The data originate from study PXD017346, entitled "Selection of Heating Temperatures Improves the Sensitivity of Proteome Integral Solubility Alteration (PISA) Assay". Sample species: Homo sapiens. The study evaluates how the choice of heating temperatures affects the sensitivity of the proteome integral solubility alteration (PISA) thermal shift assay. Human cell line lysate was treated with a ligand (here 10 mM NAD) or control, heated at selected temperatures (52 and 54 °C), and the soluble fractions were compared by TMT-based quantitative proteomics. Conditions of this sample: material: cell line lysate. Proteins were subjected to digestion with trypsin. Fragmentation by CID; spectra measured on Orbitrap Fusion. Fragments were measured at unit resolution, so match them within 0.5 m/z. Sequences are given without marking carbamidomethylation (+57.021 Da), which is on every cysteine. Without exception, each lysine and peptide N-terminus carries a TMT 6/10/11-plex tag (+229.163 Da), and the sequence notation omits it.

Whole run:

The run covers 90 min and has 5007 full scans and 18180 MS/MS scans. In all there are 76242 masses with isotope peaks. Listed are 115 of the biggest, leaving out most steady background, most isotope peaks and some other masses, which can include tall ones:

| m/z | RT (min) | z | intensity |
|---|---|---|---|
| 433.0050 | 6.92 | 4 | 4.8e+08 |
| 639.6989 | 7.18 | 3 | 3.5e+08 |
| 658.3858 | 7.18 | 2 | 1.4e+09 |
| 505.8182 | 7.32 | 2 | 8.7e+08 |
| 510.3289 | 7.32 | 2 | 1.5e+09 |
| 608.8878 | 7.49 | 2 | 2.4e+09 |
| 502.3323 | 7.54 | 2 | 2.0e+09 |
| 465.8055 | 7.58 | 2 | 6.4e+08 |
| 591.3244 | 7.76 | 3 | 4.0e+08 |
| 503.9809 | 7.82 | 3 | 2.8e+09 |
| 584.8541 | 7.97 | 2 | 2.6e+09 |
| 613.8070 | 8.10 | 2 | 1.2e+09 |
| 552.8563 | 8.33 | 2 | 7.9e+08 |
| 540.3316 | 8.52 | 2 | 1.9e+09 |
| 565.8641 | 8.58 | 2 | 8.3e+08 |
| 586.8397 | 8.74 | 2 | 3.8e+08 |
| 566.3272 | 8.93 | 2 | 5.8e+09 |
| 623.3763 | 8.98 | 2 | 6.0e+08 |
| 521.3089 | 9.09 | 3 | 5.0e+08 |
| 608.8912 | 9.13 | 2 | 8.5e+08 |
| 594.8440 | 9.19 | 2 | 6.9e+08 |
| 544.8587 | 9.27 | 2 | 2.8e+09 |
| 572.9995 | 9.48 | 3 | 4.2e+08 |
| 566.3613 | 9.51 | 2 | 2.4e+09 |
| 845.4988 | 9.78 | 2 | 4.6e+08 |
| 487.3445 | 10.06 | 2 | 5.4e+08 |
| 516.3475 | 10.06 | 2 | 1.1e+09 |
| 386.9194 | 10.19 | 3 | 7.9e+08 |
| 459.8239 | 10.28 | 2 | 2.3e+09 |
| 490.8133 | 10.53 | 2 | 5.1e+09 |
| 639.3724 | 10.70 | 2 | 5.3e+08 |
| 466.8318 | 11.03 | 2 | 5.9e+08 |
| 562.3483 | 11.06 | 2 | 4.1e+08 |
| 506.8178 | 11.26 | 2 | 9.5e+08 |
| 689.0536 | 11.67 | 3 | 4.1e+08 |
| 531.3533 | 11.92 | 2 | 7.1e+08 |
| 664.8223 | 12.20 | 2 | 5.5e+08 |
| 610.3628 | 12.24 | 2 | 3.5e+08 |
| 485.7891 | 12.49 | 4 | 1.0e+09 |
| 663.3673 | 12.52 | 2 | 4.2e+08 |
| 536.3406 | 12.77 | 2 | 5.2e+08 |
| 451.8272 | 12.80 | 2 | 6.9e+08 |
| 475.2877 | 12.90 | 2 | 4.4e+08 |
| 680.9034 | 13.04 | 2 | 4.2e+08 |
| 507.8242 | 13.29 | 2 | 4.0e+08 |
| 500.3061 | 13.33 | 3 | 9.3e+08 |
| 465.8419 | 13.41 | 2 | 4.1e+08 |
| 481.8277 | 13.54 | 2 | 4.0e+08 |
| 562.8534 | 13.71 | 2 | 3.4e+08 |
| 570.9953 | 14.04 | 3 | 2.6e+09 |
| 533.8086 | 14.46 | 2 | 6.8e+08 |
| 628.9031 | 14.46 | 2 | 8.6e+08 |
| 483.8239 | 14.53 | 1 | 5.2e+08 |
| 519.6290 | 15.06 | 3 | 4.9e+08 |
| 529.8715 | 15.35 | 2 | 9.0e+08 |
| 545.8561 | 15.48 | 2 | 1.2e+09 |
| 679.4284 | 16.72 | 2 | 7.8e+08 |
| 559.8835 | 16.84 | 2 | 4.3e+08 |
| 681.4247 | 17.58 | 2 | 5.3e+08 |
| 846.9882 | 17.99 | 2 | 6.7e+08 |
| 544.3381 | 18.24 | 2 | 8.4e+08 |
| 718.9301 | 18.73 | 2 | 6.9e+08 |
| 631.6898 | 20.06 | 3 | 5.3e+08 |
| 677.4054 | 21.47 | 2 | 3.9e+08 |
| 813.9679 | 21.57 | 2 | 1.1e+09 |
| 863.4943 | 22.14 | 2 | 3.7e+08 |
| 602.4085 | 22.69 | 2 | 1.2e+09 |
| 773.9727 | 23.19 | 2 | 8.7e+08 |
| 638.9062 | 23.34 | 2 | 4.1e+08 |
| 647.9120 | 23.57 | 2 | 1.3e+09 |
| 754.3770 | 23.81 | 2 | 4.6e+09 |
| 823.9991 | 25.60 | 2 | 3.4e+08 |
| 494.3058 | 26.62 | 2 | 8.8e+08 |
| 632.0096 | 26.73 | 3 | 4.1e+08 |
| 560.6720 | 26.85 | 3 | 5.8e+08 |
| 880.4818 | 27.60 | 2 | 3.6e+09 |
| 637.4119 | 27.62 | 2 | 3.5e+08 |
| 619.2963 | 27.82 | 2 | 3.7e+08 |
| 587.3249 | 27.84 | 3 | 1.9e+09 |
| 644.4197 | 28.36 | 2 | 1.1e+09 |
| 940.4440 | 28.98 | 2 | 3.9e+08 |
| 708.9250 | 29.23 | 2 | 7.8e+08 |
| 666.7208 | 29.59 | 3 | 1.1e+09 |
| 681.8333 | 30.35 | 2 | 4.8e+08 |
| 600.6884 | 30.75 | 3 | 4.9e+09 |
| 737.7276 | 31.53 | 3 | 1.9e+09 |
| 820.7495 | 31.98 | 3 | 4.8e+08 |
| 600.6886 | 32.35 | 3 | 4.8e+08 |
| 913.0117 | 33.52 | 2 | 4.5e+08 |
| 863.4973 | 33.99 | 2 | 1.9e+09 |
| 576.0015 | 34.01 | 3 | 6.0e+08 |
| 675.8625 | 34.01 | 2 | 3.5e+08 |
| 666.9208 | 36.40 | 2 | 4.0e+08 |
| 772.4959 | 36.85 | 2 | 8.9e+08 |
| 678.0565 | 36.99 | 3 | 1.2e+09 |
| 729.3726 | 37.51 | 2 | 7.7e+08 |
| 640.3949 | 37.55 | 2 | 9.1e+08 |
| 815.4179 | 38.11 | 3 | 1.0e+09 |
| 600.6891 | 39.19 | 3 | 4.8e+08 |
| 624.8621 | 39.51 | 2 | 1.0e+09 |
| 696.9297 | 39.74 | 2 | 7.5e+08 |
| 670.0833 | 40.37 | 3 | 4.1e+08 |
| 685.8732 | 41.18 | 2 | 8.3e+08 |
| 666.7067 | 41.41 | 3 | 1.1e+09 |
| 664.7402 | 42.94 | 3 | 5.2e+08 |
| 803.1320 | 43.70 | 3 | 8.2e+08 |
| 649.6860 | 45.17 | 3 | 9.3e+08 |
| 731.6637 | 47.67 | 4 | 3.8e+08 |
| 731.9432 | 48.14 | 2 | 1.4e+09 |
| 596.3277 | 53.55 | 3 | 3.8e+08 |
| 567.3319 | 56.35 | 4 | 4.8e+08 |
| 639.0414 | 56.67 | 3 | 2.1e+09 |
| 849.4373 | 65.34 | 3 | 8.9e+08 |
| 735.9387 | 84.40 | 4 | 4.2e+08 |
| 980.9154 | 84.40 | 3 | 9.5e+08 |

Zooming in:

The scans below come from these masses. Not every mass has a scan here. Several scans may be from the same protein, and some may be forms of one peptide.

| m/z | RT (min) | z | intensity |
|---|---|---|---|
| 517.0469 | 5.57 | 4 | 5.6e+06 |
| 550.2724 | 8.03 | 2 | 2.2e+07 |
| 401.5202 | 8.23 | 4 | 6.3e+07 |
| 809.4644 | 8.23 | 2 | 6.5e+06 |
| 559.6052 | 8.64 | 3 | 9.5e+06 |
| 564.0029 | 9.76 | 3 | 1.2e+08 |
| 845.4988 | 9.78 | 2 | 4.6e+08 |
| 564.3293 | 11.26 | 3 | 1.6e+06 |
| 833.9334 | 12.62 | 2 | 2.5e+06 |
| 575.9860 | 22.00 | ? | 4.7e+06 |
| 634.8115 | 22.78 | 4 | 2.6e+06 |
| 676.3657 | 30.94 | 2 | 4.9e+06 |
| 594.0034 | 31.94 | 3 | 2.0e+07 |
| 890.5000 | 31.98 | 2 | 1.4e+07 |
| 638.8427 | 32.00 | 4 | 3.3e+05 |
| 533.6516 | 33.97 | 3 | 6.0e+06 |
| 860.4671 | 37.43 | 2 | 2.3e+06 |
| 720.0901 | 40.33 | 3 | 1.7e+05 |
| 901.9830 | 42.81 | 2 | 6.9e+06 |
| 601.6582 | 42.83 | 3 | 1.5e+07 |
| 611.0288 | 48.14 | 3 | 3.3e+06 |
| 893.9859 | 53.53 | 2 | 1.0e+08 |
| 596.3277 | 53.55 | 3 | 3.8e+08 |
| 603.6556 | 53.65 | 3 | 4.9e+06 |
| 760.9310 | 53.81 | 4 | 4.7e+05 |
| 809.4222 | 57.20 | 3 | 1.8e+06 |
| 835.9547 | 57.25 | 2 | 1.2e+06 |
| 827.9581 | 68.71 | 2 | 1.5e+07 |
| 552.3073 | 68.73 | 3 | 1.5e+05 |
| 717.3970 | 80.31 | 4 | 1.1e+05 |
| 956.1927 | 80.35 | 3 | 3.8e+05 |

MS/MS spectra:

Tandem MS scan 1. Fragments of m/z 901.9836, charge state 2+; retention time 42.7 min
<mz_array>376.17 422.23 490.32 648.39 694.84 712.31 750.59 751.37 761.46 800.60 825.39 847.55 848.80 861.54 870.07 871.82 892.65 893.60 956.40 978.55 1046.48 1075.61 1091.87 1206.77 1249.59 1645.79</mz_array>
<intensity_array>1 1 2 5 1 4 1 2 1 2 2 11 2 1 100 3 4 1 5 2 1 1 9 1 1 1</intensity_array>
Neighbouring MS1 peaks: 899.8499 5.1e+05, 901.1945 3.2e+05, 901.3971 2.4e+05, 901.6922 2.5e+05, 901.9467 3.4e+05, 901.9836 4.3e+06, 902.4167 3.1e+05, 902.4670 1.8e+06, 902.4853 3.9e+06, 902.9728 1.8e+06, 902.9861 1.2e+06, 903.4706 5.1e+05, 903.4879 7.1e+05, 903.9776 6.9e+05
Interpreted peaks: y1 +K at 376.17; y2 +N at 490.32; y5 +PFI at 847.55; y6 +M at 978.55; y7 +L at 1091.87; b4 at 712.31; b5 +L at 825.39; b6 +M at 956.40; a2 at 422.23
Likeliest peptide: GYM[Oxidation]DLMPFINK
Match confidence: 99%
Protein: Thioredoxin-like protein 1 (TXNL1, O43396)

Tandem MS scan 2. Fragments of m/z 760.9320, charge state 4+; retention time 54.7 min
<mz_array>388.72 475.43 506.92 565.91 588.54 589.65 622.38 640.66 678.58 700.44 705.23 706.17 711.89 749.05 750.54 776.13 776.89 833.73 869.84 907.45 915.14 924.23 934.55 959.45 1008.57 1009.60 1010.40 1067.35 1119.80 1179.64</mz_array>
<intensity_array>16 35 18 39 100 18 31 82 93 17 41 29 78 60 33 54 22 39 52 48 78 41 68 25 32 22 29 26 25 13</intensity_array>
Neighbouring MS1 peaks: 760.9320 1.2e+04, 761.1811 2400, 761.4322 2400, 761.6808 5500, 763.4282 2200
Interpreted peaks: -
Likeliest peptide: no peptide assigned

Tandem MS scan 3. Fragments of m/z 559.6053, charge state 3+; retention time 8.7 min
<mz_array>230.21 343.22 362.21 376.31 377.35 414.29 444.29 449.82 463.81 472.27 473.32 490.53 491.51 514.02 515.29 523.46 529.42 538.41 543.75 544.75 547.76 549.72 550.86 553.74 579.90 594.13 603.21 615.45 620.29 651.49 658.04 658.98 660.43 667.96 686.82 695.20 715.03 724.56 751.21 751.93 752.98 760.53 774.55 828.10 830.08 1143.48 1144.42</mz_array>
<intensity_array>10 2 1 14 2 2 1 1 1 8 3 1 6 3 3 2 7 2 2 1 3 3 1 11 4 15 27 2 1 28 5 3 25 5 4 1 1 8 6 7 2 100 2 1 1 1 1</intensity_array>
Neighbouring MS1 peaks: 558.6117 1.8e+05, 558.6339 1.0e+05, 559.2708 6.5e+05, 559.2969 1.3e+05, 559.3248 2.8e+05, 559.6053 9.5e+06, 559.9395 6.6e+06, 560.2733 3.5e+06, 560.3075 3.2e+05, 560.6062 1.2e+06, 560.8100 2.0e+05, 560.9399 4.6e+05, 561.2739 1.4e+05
Interpreted peaks: -
Likeliest peptide: not identified

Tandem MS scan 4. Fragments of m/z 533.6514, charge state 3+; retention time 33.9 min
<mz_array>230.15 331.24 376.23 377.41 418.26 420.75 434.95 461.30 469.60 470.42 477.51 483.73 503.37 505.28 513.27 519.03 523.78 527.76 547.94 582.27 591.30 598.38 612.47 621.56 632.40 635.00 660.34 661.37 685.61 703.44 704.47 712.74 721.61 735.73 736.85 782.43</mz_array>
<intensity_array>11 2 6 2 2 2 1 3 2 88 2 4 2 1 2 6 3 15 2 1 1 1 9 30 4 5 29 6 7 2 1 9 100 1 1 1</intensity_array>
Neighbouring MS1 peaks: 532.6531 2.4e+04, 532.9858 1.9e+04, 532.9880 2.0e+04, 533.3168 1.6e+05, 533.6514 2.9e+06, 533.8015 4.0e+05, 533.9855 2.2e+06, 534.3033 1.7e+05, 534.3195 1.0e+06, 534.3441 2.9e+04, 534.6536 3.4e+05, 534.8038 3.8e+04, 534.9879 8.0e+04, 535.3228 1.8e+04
Interpreted peaks: -
Likeliest peptide: no peptide assigned

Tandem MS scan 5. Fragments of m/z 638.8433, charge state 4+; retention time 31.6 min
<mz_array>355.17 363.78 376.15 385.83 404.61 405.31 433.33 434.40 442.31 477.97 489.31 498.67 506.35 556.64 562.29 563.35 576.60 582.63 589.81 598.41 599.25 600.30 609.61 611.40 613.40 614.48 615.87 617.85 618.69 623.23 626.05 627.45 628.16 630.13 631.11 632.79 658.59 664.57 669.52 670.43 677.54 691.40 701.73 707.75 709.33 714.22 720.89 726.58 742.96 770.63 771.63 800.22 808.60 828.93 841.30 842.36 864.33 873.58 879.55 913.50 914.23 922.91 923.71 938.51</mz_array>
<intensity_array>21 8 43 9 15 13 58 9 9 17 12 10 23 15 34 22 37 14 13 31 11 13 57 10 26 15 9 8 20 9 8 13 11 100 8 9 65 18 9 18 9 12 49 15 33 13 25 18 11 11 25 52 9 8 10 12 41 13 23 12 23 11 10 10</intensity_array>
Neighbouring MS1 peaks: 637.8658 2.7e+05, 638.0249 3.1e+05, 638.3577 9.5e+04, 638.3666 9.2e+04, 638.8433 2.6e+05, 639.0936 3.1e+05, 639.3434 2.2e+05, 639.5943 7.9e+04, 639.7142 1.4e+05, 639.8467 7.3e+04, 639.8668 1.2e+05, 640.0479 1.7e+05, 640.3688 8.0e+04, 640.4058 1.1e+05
Interpreted peaks: y1 +K at 376.15; y2 +G at 433.33; y3 +E at 562.29; y4 +M[Oxidation] at 709.33; y5 +V at 808.60; y6 +A at 879.55; y10++ at 670.43; y11++ +T at 720.89; y12++ +T at 771.63; y13++ +G at 800.22; b5 at 613.40; b6 +I at 726.58; b12++ at 664.57; y4-H2O at 691.40; b11-H2O++ at 598.41; y2 M+1 at 434.40
Likeliest peptide: GAVVGIDLGTTNSCVAVM[Oxidation]EGK
Match confidence: 99%
Protein: Stress-70 protein, mitochondrial (HSPA9, P38646)

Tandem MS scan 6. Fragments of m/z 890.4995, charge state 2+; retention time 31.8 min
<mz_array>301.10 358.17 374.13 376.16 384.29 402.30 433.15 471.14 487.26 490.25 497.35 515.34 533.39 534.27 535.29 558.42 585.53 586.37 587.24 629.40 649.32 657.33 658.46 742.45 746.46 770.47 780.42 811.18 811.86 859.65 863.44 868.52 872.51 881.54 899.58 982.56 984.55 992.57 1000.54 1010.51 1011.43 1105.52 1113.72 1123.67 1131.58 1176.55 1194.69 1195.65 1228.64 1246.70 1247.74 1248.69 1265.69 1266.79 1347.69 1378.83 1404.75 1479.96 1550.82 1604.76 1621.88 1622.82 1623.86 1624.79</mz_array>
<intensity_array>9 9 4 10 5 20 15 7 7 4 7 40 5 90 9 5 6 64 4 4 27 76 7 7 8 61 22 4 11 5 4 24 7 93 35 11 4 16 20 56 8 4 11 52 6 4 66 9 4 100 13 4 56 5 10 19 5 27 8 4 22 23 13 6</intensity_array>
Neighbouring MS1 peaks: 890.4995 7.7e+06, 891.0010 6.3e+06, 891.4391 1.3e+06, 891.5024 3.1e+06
Interpreted peaks: y1 +K at 376.16; y2 +G at 433.15; y3 +T at 534.27; y4 +D at 649.32; y5 +M at 780.42; y7 +ET at 1010.51; y8 +L at 1123.67; y9 +A at 1194.69; y10 +A at 1265.69; y11 +L at 1378.83; y12 +T at 1479.96; b1 +A at 301.10; b2 +T at 402.30; b3 +L at 515.34; b4 +A at 586.37; b5 +A at 657.33; b6 +L at 770.47; b7 +E at 899.58; b8 +T at 1000.54; b9 +M at 1131.58; b10 +D at 1246.70; b11 +T at 1347.69; b12 +G at 1404.75; y1-H2O at 358.17; y6-H2O at 863.44; y7-H2O at 992.57; y8-H2O at 1105.52; y9-H2O at 1176.55; b2-H2O at 384.29; b3-H2O at 497.35; b8-H2O at 982.56; b9-H2O at 1113.72; b10-H2O at 1228.64; a2 at 374.13; a3 at 487.26; a4 at 558.42; a5 at 629.40; a6 at 742.45; y3 M+1 at 535.29; b4 M+1 at 587.24; b5 M+1 at 658.46; y7 M+1 at 1011.43; y9 M+1 at 1195.65; b10 M+1 at 1247.74; y10 M+1 at 1266.79
Likeliest peptide: ATLAALETMDTGK
Match confidence: 99%
Protein: Retinaldehyde dehydrogenase 3 (ALDH1A3, P47895)

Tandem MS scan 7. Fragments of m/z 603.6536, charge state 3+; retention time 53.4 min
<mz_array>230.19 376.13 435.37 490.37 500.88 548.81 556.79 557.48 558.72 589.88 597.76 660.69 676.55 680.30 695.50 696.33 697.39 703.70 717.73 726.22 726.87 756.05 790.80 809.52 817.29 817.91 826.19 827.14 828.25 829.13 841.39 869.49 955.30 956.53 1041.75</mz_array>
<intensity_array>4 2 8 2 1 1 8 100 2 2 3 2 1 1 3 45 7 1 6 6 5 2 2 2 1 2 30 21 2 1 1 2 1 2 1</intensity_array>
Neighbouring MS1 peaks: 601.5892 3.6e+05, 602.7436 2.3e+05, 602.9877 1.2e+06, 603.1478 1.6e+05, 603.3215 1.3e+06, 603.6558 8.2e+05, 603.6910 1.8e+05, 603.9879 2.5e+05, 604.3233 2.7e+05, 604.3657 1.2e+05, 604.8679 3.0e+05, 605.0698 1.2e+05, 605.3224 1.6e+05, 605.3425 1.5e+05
Interpreted peaks: -
Likeliest peptide: no reliable match

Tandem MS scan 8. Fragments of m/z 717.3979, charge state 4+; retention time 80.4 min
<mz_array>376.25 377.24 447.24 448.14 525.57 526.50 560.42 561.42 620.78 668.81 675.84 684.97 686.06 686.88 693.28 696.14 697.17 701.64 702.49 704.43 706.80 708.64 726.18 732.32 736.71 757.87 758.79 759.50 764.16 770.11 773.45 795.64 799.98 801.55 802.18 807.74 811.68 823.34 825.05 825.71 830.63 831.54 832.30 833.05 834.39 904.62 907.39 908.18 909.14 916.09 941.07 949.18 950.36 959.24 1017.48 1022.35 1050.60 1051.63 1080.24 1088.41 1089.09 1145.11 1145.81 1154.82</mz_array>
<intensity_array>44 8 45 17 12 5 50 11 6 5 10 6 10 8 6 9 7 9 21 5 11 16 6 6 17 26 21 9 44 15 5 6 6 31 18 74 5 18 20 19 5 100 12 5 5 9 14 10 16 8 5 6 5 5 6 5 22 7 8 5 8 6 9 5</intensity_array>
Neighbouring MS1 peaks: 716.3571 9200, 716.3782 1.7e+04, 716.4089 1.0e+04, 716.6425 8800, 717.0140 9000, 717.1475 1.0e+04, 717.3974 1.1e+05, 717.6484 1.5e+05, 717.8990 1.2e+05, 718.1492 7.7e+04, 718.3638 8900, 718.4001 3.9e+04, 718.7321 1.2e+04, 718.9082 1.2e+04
Interpreted peaks: y1 +K at 376.25; y2 +A at 447.24; y3 +I at 560.42; y10++ at 675.84; y14++ at 909.14; b6 at 834.39; b8 +DT at 1050.60; b11++ +PQQ at 702.49; b13++ +LQ at 823.34; b15++ +SV at 916.09; y1 M+1 at 377.24; y2 M+1 at 448.14; b8 M+1 at 1051.63
Likeliest peptide: LMSSSVDTPQQLQSVFESLIAK
Match confidence: 90%
Protein: 1-phosphatidylinositol 3-phosphate 5-kinase (PIKFYVE, Q9Y2I7)

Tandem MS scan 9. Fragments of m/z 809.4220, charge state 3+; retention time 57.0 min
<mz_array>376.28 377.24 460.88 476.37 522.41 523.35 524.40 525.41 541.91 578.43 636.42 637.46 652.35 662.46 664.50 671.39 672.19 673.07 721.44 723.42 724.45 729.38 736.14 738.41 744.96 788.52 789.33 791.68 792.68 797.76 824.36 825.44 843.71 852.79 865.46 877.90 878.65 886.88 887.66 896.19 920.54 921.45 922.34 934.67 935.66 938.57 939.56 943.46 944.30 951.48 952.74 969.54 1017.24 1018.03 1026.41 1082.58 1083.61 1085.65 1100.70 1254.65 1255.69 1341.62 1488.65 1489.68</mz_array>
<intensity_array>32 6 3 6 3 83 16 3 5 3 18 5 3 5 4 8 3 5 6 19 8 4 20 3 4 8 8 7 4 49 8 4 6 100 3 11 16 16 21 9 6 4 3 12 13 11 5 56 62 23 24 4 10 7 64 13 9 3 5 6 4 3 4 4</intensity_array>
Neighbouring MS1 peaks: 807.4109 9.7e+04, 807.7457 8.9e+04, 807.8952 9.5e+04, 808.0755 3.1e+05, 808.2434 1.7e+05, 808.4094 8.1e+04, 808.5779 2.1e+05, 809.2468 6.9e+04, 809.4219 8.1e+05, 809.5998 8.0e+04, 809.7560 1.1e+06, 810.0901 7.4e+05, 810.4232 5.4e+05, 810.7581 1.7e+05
Interpreted peaks: y1 +K at 376.28; y2 +F at 523.35; y3 +L at 636.42; y4 +S at 723.42; y6 +NT at 938.57; y7 +F at 1085.65; y10++ +GDS at 673.07; y11++ +M at 738.41; b5 at 721.44; b7 +MV at 951.48; b8 +M at 1082.58; b10 +GD at 1254.65; b11 +S at 1341.62; b11++ at 671.39; b12 +F at 1488.65; b12++ at 744.96; b14++ +NT at 852.79; b15++ +S at 896.19; b16++ +L at 952.74; b17++ +F at 1026.41; y6-H2O at 920.54; y11-H2O++ at 729.38; b11-H2O++ at 662.46; b12-H2O++ at 736.14; b15-H2O++ at 886.88; b16-H2O++ at 943.46; b17-H2O++ at 1017.24; a6 or y5 at 824.36; y1 M+1 at 377.24; y2 M+1 at 524.40; y3 M+1 at 637.46; y4 M+1 at 724.45; y6-H2O M+1 at 921.45; y6 M+1 at 939.56; b8 M+1 at 1083.61; b10 M+1 at 1255.69; b12 M+1 at 1489.68
Likeliest peptide: LTGGYMVMGDSFNTSLFK
Match confidence: 99%
Protein: Protein transport protein Sec23B (SEC23B, Q15437) (or a close relative)

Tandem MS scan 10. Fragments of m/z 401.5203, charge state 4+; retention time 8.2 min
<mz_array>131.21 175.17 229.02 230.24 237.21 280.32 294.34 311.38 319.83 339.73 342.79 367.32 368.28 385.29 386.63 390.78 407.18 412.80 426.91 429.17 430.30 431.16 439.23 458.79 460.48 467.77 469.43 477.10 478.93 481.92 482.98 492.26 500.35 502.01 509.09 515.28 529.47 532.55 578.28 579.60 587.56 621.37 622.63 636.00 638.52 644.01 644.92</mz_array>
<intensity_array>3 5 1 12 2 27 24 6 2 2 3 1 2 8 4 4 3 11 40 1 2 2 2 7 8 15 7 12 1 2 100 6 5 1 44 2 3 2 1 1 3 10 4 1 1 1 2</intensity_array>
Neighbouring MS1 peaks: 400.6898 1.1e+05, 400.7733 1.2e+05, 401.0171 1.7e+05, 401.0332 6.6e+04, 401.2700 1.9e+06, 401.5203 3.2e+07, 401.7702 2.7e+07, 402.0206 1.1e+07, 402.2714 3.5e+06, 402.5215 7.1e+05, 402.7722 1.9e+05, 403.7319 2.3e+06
Interpreted peaks: y1 +R at 175.17; y3 +PI at 385.29; y8++ at 460.48; y9++ +P at 509.09; b1 +K at 587.56; b1++ at 294.34; b2++ +P at 342.79; b4++ +PA at 426.91; b5++ +L at 482.98; b9+++ at 477.10; y5-NH3 at 621.37
Likeliest peptide: KPPALPRPIR
Match confidence: 99%
Protein: Retinaldehyde dehydrogenase 3 (ALDH1A3, P47895)

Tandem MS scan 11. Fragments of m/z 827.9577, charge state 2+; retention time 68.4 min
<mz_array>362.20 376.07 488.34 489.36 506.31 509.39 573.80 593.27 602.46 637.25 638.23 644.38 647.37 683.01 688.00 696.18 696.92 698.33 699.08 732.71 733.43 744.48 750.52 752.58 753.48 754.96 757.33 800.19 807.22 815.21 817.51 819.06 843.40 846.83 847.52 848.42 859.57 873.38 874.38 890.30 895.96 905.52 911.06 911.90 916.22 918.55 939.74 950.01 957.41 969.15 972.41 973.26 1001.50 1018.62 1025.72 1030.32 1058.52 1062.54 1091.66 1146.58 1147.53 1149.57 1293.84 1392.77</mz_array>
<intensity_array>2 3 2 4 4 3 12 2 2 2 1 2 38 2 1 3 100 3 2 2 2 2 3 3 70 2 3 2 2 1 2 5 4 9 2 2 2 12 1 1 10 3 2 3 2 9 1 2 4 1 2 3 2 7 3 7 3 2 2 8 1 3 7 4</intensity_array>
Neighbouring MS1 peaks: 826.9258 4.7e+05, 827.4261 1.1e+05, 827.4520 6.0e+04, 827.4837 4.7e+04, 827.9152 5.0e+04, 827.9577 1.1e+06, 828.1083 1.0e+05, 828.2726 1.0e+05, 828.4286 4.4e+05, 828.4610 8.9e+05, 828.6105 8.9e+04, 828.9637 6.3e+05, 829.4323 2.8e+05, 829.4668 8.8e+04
Interpreted peaks: y4 at 509.39; y6 +GA at 637.25; y7 +I at 750.52; y10 +PSQ at 1062.54; y11 +S at 1149.57; b2 +LY at 506.31; b3 +S at 593.27; b6 +PSQ at 905.52; b7 +I at 1018.62; b9 +GA at 1146.58; b10 +F at 1293.84; b11 +V at 1392.77; b2-H2O at 488.34; b8-NH3 at 1058.52; parent-H2O++ at 819.06; b9 M+1 at 1147.53
Likeliest peptide: LYSPSQIGAFVLM
Match confidence: 90%
Protein: Stress-70 protein, mitochondrial (HSPA9, P38646)

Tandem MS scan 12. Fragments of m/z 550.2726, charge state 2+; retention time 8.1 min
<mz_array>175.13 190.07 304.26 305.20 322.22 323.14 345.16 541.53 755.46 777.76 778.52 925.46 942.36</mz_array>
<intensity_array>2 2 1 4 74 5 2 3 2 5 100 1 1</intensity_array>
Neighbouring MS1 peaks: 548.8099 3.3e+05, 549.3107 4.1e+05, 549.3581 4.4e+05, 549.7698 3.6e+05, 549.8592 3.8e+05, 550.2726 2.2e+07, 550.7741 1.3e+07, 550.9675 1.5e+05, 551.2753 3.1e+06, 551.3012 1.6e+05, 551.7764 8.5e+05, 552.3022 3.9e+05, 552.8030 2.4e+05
Interpreted peaks: y1 +R at 175.13; y2 +F at 322.22; y6 at 755.46; b1 +D at 345.16; b5 at 778.52; b6 +F at 925.46; y2-H2O at 304.26; y2-NH3 at 305.20; parent-H2O++ at 541.53
Likeliest peptide: DFNGDFR
Match confidence: 99%
Protein: Protein transport protein Sec23B (SEC23B, Q15437)

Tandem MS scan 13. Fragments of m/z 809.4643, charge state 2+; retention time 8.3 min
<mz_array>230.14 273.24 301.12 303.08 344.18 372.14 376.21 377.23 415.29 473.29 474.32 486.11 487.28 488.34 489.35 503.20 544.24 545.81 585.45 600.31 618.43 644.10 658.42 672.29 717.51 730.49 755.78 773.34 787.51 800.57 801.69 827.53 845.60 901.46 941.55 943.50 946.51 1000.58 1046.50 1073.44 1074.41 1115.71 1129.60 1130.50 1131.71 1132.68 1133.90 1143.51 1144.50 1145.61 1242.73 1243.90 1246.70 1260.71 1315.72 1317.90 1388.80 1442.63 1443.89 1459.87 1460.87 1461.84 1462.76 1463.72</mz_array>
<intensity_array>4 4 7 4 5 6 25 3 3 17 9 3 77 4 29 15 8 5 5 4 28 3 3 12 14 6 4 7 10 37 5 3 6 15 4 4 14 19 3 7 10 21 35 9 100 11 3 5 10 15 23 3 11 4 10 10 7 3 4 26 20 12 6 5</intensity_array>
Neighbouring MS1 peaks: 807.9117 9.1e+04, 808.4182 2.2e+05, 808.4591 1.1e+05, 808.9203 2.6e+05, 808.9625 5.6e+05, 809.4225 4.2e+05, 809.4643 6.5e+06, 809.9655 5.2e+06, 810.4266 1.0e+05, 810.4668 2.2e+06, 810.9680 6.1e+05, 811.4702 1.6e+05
Interpreted peaks: y1 +K at 376.21; y2 +I at 489.35; y3 +E at 618.43; y4 +V at 717.51; y5 +Q at 845.60; y6 +T at 946.51; y8 +GQ at 1131.71; y9 +D at 1246.70; y10 +A at 1317.90; b1 +A at 301.12; b2 +A at 372.14; b3 +D at 487.28; b4 +G at 544.24; b5 +Q at 672.29; b6 +T at 773.34; b7 +Q at 901.46; b8 +V at 1000.58; b9 +E at 1129.60; b10 +I at 1242.73; y5-H2O at 827.53; a1 at 273.24; a2 at 344.18; parent-H2O++ at 800.57; y1 M+1 at 377.23; b3 M+1 at 488.34; b9 M+1 at 1130.50; y8 M+1 at 1132.68; b10 M+1 at 1243.90
Likeliest peptide: AADGQTQVEIK
Match confidence: 99%
Protein: Stress-70 protein, mitochondrial (HSPA9, P38646)

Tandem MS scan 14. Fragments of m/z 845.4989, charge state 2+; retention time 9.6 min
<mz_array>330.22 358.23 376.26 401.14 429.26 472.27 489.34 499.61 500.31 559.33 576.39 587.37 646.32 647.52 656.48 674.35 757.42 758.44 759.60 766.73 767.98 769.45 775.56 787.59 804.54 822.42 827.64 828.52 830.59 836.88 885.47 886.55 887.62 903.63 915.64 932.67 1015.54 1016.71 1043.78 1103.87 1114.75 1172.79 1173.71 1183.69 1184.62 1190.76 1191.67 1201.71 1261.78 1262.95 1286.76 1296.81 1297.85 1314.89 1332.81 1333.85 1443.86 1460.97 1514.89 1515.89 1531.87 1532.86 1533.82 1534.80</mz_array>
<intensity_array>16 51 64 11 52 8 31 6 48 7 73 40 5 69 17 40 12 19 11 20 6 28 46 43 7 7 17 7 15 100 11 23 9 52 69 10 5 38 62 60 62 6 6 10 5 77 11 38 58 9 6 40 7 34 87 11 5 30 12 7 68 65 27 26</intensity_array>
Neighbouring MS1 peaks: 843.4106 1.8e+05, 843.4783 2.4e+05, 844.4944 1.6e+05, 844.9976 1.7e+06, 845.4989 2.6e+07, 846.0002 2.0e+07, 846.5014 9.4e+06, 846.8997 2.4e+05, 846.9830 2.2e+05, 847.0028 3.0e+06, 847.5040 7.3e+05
Interpreted peaks: y1 +K at 376.26; y2 +L at 489.34; y3 +S at 576.39; y4 +A at 647.52; y5 +Q at 775.56; y6 +Q at 903.63; y7 +L at 1016.71; y8 +S at 1103.87; y9 +S at 1190.76; y10 +A at 1261.78; y11 +A at 1332.81; b1 +Q at 358.23; b2 +A at 429.26; b3 +A at 500.31; b4 +S at 587.37; b5 +S at 674.35; b6 +L at 787.59; b7 +Q at 915.64; b8 +Q at 1043.78; b9 +A at 1114.75; b10 +S at 1201.71; b11 +L at 1314.89; y5-H2O at 757.42; y5-NH3 at 758.44; y6-H2O at 885.47; y6-NH3 at 886.55; y9-H2O at 1172.79; b5-H2O at 656.48; b6-H2O at 769.45; b10-H2O at 1183.69; b11-H2O at 1296.81; a1 at 330.22; a2 at 401.14; a5 at 646.32; a8 at 1015.54; a11 at 1286.76; parent-H2O++ at 836.88; y5-NH3 M+1 at 759.60; y6-NH3 M+1 at 887.62; y9 M+1 at 1191.67; y10 M+1 at 1262.95; y11 M+1 at 1333.85
Likeliest peptide: QAASSLQQASLK
Match confidence: 99%
Protein: Stress-70 protein, mitochondrial (HSPA9, P38646)

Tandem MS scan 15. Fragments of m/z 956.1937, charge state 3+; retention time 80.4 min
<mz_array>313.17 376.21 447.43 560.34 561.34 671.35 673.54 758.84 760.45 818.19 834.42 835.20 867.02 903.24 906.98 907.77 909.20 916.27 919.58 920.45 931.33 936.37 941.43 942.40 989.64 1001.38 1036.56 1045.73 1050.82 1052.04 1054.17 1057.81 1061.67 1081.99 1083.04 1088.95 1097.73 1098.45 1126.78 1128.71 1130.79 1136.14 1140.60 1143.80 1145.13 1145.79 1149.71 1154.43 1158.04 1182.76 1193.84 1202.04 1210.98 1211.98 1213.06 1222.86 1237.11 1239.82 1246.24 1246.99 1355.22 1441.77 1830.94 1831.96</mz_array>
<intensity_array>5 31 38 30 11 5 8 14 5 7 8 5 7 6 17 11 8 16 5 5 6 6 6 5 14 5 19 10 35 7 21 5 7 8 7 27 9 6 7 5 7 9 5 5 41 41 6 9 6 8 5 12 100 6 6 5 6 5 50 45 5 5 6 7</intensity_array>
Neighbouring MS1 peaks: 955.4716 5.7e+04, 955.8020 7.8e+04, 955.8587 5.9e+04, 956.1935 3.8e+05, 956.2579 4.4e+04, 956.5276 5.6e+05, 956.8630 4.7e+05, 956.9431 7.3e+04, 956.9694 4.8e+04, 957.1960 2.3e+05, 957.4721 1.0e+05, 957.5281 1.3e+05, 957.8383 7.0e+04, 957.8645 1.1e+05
Same neutral mass as scan 8, at another charge and at about the same time. Shared peaks include that scan's b6, b8, b15++, y1, y2, y3 and y14++.
Interpreted peaks: y1 +K at 376.21; y2 +A at 447.43; y3 +I at 560.34; y4 +L at 673.54; y5 +S at 760.45; y7 +FE at 1036.56; y9 +SV at 1222.86; y14++ at 909.20; b6 at 834.42; b8 +DT at 1050.82; b12++ at 758.84; b15 +QSV at 1830.94; b15++ at 916.27; b16++ +F at 989.64; b17++ +E at 1054.17; b18++ +S at 1097.73; b19++ +L at 1154.43; b20++ +I at 1210.98; b21++ +A at 1246.24; b15-H2O++ at 906.98; b18-H2O++ or b18-NH3++ at 1088.95; b20-H2O++ or b20-NH3++ at 1202.04; b15 M+1 at 1831.96
Likeliest peptide: LMSSSVDTPQQLQSVFESLIAK
Match confidence: 99%
Protein: 1-phosphatidylinositol 3-phosphate 5-kinase (PIKFYVE, Q9Y2I7)

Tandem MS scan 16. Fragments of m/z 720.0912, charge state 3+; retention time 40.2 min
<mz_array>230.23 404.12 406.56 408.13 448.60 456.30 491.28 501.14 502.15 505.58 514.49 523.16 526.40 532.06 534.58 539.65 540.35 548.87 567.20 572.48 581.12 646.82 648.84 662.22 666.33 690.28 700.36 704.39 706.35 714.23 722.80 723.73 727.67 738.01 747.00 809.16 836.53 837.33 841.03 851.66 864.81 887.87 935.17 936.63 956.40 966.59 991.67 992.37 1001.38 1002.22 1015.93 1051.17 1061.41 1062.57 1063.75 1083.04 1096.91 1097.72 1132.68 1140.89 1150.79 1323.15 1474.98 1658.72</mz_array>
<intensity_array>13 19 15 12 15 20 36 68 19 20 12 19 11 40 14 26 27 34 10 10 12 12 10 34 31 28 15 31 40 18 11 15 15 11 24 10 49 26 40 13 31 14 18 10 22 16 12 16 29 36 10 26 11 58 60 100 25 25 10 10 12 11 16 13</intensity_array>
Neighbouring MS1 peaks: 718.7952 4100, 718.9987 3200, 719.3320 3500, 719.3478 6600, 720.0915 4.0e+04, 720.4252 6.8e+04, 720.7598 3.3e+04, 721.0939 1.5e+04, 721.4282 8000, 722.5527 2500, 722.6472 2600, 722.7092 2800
Interpreted peaks: y4 at 456.30; y6 +PL at 666.33; y8 +LG at 836.53; y10 +PE at 1062.57; y10++ at 532.06; b2 +RN[Deamidated] at 501.14; b3 +A at 572.48; b7++ at 448.60; b8++ +L at 505.58; b9++ +S at 548.87; b11++ +PE at 662.22; b13++ +LG at 747.00; y7-NH3 at 706.35; b8-H2O at 991.67; b18++ or b8-NH3 at 992.37; parent-H2O+++ at 714.23; b2 M+1 at 502.15
Likeliest peptide: RN[Deamidated]ALGPGLSPELGPLPALR
Match confidence: 80%
Could also be: something else [20%]
Protein: Leucine-rich repeat-containing protein 47 (LRRC47, Q8N1G4), if the peptide is right

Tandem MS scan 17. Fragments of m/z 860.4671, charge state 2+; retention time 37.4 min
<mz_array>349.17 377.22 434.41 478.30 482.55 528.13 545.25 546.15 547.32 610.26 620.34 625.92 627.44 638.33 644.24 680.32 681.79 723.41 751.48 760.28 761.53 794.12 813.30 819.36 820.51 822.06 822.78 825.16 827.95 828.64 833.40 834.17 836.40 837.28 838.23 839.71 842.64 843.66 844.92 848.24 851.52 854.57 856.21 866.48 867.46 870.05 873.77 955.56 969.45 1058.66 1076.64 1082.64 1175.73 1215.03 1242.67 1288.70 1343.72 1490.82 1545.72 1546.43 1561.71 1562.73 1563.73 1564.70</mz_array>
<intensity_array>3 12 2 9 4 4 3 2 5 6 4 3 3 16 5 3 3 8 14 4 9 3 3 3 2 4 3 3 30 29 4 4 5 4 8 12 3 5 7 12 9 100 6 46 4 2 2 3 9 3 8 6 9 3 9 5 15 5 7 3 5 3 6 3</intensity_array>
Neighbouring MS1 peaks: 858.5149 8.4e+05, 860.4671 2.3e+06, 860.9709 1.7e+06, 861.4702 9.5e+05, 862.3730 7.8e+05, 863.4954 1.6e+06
Interpreted peaks: y4 at 545.25; y7 +PIV at 854.57; y8 +D at 969.45; y9 +I at 1082.64; y10 +C at 1242.67; y11 +T at 1343.72; b1 +F at 377.22; b2 +T at 478.30; b3 +C at 638.33; b4 +I at 751.48; b5 +D at 866.48; b7 +PI at 1076.64; b8 +V at 1175.73; b9 +L at 1288.70; b11 +QE at 1545.72; y5-NH3 at 627.44; b3-H2O at 620.34; b7-H2O at 1058.66; a1 at 349.17; a3 at 610.26; a4 at 723.41; parent-H2O++ at 851.52; b5 M+1 at 867.46
Likeliest peptide: FTCIDPIVLQER
Match confidence: 99%
Protein: 1-phosphatidylinositol 3-phosphate 5-kinase (PIKFYVE, Q9Y2I7)

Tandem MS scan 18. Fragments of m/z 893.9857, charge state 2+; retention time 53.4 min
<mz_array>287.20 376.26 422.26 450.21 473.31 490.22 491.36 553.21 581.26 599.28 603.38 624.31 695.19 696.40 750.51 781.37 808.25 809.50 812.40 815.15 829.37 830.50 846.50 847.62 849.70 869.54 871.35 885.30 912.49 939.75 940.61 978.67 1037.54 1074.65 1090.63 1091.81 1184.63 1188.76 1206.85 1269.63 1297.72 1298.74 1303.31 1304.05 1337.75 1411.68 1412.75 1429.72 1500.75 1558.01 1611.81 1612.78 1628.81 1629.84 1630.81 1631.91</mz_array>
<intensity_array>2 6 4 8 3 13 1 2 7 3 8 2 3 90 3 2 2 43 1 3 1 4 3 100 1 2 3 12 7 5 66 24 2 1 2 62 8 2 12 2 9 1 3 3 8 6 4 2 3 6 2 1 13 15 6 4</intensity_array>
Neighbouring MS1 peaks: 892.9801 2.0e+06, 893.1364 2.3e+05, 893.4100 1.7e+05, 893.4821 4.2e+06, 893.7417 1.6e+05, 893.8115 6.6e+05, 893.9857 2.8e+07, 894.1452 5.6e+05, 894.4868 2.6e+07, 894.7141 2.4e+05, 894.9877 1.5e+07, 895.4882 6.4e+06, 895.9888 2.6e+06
Compared with scan 1, the neutral mass is about 16.00 Da lighter. The peaks in common include scan 1's y1, y5, y6 and y7. Moved by the same mass: that scan's b4 to 696.40, b5 to 809.50, b6 to 940.61.
Interpreted peaks: y1 +K at 376.26; y3 +IN at 603.38; y4 +F at 750.51; y5 +P at 847.62; y6 +M at 978.67; y7 +L at 1091.81; y8 +D at 1206.85; y9 +M at 1337.75; y10 +Y at 1500.75; b2 +GY at 450.21; b3 +M at 581.26; b4 +D at 696.40; b5 +L at 809.50; b6 +M at 940.61; b7 +P at 1037.54; b8 +F at 1184.63; b9 +I at 1297.72; b10 +N at 1411.68; y2-NH3 at 473.31; y5-NH3 at 830.50; y8-H2O at 1188.76; a2 at 422.26; a5 at 781.37; a6 at 912.49; a9 at 1269.63; y2 or y6++ at 490.22; parent-H2O++ at 885.30; b9 M+1 at 1298.74; b10 M+1 at 1412.75
Likeliest peptide: GYMDLMPFINK
Match confidence: 99%
Protein: Thioredoxin-like protein 1 (TXNL1, O43396)

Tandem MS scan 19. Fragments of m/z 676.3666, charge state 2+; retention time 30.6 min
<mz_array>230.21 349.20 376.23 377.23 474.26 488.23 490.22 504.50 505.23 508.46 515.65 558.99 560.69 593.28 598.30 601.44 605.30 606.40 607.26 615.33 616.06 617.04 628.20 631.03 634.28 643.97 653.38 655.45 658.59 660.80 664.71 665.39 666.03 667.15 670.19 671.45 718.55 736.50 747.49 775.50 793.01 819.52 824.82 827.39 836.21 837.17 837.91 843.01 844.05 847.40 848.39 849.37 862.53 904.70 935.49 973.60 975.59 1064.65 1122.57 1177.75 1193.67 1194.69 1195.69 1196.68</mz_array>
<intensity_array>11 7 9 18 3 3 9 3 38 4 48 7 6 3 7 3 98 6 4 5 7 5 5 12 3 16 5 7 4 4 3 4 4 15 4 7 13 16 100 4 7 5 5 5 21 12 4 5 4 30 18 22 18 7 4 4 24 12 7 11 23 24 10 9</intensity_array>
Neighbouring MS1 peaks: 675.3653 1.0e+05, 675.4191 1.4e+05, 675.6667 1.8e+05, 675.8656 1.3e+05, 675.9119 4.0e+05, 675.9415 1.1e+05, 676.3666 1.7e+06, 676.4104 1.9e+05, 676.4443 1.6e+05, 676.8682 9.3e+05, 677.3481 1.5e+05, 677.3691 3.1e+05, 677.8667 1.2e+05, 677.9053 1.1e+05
Interpreted peaks: y4 at 505.23; y6 +LE at 747.49; y7 +D at 862.53; y8 +I at 975.59; b1 +F at 377.23; b3 +ID at 605.30; b4 +L at 718.55; b6 +EG at 904.70; b7 +C at 1064.65; b8 +I at 1177.75; b3 M+1 at 606.40
Likeliest peptide: FIDLEGCIR
Match confidence: 99%
Protein: Retinaldehyde dehydrogenase 3 (ALDH1A3, P47895)

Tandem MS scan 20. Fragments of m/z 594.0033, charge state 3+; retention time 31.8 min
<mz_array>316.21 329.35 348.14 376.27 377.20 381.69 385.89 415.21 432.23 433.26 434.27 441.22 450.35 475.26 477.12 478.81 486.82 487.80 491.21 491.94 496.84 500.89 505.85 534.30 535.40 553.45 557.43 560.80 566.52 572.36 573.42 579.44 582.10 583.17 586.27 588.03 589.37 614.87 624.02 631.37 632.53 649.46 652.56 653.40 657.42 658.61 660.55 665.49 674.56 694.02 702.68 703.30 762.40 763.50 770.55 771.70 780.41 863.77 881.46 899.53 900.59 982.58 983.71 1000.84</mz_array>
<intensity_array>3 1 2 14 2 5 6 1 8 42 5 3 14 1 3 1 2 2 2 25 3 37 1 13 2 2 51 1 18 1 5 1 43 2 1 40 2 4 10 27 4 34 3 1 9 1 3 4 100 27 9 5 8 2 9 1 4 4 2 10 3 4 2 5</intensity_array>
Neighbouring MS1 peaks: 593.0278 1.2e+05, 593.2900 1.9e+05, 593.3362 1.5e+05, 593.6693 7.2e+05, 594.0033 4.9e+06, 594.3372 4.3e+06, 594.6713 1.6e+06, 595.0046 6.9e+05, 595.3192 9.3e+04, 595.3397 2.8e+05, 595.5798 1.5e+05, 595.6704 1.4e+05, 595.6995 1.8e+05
Same neutral mass as scan 6, in a different charge state and at about the same time. Recurring here: scan 6's b5, b6, b7, y1, y2, y3, y4 and y5.
Interpreted peaks: y1 +K at 376.27; y2 +G at 433.26; y3 +T at 534.30; y4 +D at 649.46; y5 +M at 780.41; y6 +T at 881.46; b5 at 657.42; b6 +L at 770.55; b6++ at 385.89; b7 +E at 899.53; b7++ at 450.35; b8++ +T at 500.89; b9++ +M at 566.52; b10++ +D at 624.02; b11++ +T at 674.56; b12++ +G at 702.68; y4-H2O at 631.37; y5-H2O at 762.40; y6-H2O++ at 432.23; y7-H2O++ at 496.84; b8-H2O at 982.58; b8-H2O++ at 491.94; b9-H2O++ at 557.43; b10-H2O++ at 614.87; b11-H2O++ at 665.49; b12-H2O++ at 694.02; parent-H2O+++ at 588.03; y1 M+1 at 377.20; y2 M+1 at 434.27; y3 M+1 at 535.40; y4-H2O M+1 at 632.53; b5 M+1 at 658.61; y5-H2O M+1 at 763.50; b6 M+1 at 771.70; b7 M+1 at 900.59; b8-H2O M+1 at 983.71
Likeliest peptide: ATLAALETMDTGK
Match confidence: 99%
Protein: Retinaldehyde dehydrogenase 3 (ALDH1A3, P47895)

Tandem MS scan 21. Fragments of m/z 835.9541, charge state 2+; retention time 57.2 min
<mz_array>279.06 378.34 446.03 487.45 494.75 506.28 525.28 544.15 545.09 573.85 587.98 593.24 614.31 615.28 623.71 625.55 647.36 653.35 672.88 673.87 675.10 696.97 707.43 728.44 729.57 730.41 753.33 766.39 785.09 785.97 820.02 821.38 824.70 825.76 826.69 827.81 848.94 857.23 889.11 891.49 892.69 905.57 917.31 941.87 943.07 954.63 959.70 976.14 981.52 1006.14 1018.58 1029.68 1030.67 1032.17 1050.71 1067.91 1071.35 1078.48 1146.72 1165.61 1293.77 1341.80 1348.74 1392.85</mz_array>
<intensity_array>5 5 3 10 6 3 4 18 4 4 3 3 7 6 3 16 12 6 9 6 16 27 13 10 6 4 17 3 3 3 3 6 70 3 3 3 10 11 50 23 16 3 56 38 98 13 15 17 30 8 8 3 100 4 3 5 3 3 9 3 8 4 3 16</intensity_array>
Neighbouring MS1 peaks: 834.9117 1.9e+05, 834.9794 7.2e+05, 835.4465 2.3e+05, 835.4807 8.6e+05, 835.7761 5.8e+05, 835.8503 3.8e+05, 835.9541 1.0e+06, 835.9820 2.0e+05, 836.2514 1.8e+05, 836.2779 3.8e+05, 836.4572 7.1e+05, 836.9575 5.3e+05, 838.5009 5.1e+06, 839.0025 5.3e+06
Against scan 11, this peptide measures about 15.99 Da heavier. Shared peaks include that scan's b2, b3, b6, b7, b9, b10 and b11. Shifted by that mass: scan 11's y4 to 525.28, y6 to 653.35, y7 to 766.39, y10 to 1078.48, y11 to 1165.61.
Interpreted peaks: y2 +LM[Oxidation] at 279.06; y3 +V at 378.34; y4 +F at 525.28; y6 +GA at 653.35; y7 +I at 766.39; y9 +SQ at 981.52; y10 +P at 1078.48; y11 +S at 1165.61; b2 +LY at 506.28; b3 +S at 593.24; b6 +PSQ at 905.57; b7 +I at 1018.58; b9 +GA at 1146.72; b10 +F at 1293.77; b11 +V at 1392.85
Likeliest peptide: LYSPSQIGAFVLM[Oxidation]
Match confidence: 85%
Could also be: something else [15%]
Protein: Stress-70 protein, mitochondrial (HSPA9, P38646)

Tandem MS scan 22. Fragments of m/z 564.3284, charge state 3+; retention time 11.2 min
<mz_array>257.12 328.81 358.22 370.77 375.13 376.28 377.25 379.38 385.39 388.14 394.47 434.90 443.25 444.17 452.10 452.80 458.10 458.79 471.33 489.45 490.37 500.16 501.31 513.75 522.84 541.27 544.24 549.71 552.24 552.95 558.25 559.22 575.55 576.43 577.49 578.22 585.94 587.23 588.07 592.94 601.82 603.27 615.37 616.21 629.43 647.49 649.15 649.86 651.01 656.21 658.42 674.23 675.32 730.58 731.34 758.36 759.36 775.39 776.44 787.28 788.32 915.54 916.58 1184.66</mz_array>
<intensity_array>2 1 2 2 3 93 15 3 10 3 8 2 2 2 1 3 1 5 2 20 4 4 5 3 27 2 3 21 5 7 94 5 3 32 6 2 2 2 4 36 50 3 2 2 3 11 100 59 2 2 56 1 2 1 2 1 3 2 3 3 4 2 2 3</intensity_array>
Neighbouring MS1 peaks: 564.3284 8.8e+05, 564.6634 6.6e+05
Compared with scan 14, the neutral mass is about 0.98 Da heavier. The peaks in common include scan 14's y1, y2, y3, y4 and y5.
Interpreted peaks: y1 +K at 376.28; y2 +L at 489.45; y3 +S at 576.43; y4 +A at 647.49; y5 +Q at 775.39; y6++ +Q[Deamidated] at 452.80; y8++ +SL at 552.95; b6++ at 394.47; b7 +Q[Deamidated] at 916.58; b7++ at 458.79; b8++ +Q at 522.84; b9++ +A at 558.25; b10++ +S at 601.82; b11++ +L at 658.42; y4-H2O at 629.43; b6-H2O++ at 385.39; b10-H2O at 1184.66; b10-H2O++ at 592.94; b9-H2O++ or b9-NH3++ at 549.71; y1 M+1 at 377.25; y2 M+1 at 490.37; y3 M+1 at 577.49
Likeliest peptide: QAASSLQ[Deamidated]QASLK
Match confidence: 55%
Could also be: QAASSLQQ[Deamidated]ASLK [20%]; Q[Deamidated]AASSLQQASLK [15%]
The site of the modification is ambiguous.
Protein: Stress-70 protein, mitochondrial (HSPA9, P38646)

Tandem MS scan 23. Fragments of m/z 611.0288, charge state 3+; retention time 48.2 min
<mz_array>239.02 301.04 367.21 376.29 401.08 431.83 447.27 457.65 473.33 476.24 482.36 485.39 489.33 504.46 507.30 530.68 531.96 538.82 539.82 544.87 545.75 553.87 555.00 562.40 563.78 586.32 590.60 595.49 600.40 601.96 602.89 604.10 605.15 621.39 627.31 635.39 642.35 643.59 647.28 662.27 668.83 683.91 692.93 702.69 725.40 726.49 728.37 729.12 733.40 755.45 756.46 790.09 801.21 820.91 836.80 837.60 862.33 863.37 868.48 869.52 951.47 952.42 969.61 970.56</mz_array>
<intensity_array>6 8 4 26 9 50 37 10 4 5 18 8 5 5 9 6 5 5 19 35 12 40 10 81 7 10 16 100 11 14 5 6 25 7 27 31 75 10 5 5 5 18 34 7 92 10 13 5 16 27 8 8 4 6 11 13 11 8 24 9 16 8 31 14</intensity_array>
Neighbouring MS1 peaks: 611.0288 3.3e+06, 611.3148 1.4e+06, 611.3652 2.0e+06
Interpreted peaks: y1 +K at 376.29; y2 +A at 447.27; y3 +D at 562.40; y4 +Y at 725.40; y5 +H at 862.33; y5++ at 431.83; y6++ +T at 482.36; y7++ +L at 538.82; y8++ +I at 595.49; b1 +A at 301.04; b4 +IID at 642.35; b5 +I at 755.45; b6 +L at 868.48; b7 +T at 969.61; b7++ at 485.39; b8++ +H at 553.87; b9++ +Y at 635.39; b10++ +D at 692.93; b11++ +A at 728.37; y8-H2O++ at 586.32; b7-H2O++ at 476.24; b8-H2O++ at 544.87; b10-H2O++ at 683.91; parent-H2O+++ at 605.15; y4 M+1 at 726.49; b5 M+1 at 756.46; y5 M+1 at 863.37; b6 M+1 at 869.52; b7 M+1 at 970.56
Likeliest peptide: AIIDILTHYDAK
Match confidence: 99%
Protein: Phosphatidylinositol 5-phosphate 4-kinase type-2 alpha (PIP4K2A, P48426)

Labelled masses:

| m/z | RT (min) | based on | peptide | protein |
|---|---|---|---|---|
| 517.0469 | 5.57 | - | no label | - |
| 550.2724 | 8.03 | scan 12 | DFNGDFR | SEC23B |
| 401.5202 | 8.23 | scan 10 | KPPALPRPIR | ALDH1A3 |
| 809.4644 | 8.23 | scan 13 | AADGQTQVEIK | HSPA9 |
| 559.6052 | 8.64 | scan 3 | no label | - |
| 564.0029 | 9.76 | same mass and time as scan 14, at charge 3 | QAASSLQQASLK | HSPA9 |
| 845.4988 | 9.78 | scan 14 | QAASSLQQASLK | HSPA9 |
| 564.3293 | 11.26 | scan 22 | QAASSLQ[Deamidated]QASLK (site uncertain) | HSPA9 |
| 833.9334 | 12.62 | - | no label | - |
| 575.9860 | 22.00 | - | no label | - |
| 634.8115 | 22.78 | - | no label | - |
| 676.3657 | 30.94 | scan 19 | FIDLEGCIR | ALDH1A3 |
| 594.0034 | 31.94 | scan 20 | ATLAALETMDTGK | ALDH1A3 |
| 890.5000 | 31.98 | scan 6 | ATLAALETMDTGK | ALDH1A3 |
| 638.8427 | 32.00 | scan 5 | GAVVGIDLGTTNSCVAVM[Oxidation]EGK | HSPA9 |
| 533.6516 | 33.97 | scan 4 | no label | - |
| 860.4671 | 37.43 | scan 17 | FTCIDPIVLQER | PIKFYVE |
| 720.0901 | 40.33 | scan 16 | RN[Deamidated]ALGPGLSPELGPLPALR (uncertain) | LRRC47, if the peptide is right |
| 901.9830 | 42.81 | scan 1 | GYM[Oxidation]DLMPFINK | TXNL1 |
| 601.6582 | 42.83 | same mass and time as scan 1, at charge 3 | GYM[Oxidation]DLMPFINK | TXNL1 |
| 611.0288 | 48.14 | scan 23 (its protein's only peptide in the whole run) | AIIDILTHYDAK | PIP4K2A (rests on one peptide) |
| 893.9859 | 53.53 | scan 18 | GYMDLMPFINK | TXNL1 |
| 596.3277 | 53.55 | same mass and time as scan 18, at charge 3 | GYMDLMPFINK | TXNL1 |
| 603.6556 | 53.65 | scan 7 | no label | - |
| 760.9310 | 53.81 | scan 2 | no label | - |
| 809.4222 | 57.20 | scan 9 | LTGGYMVMGDSFNTSLFK | SEC23B (or a close relative) |
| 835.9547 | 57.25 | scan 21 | LYSPSQIGAFVLM[Oxidation] | HSPA9 |
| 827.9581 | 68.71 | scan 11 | LYSPSQIGAFVLM | HSPA9 |
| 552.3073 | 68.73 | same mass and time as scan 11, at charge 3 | LYSPSQIGAFVLM | HSPA9 |
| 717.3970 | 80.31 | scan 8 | LMSSSVDTPQQLQSVFESLIAK | PIKFYVE |
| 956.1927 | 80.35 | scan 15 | LMSSSVDTPQQLQSVFESLIAK | PIKFYVE |

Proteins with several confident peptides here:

- Scans 5, 11, 13, 14, 21 and 22: 4 peptides of Stress-70 protein, mitochondrial (HSPA9, P38646). These scans cover residues 53-73, 160-172, 475-485 and 635-646 of its 679 residues.
- Scans 6, 10, 19 and 20: 3 peptides of Retinaldehyde dehydrogenase 3 (ALDH1A3, P47895). These scans cover residues 16-25, 112-124 and 131-139 of its 512 residues.
- Scans 8, 15 and 17: 2 peptides of 1-phosphatidylinositol 3-phosphate 5-kinase (PIKFYVE, Q9Y2I7). These scans cover residues 721-732 and 1472-1493 of its 2098 residues.
- Scans 9 and 12: 2 peptides of Protein transport protein Sec23B (SEC23B, Q15437). These scans cover residues 368-385 and 395-401 of its 767 residues. 1 of the peptides could also come from a close relative.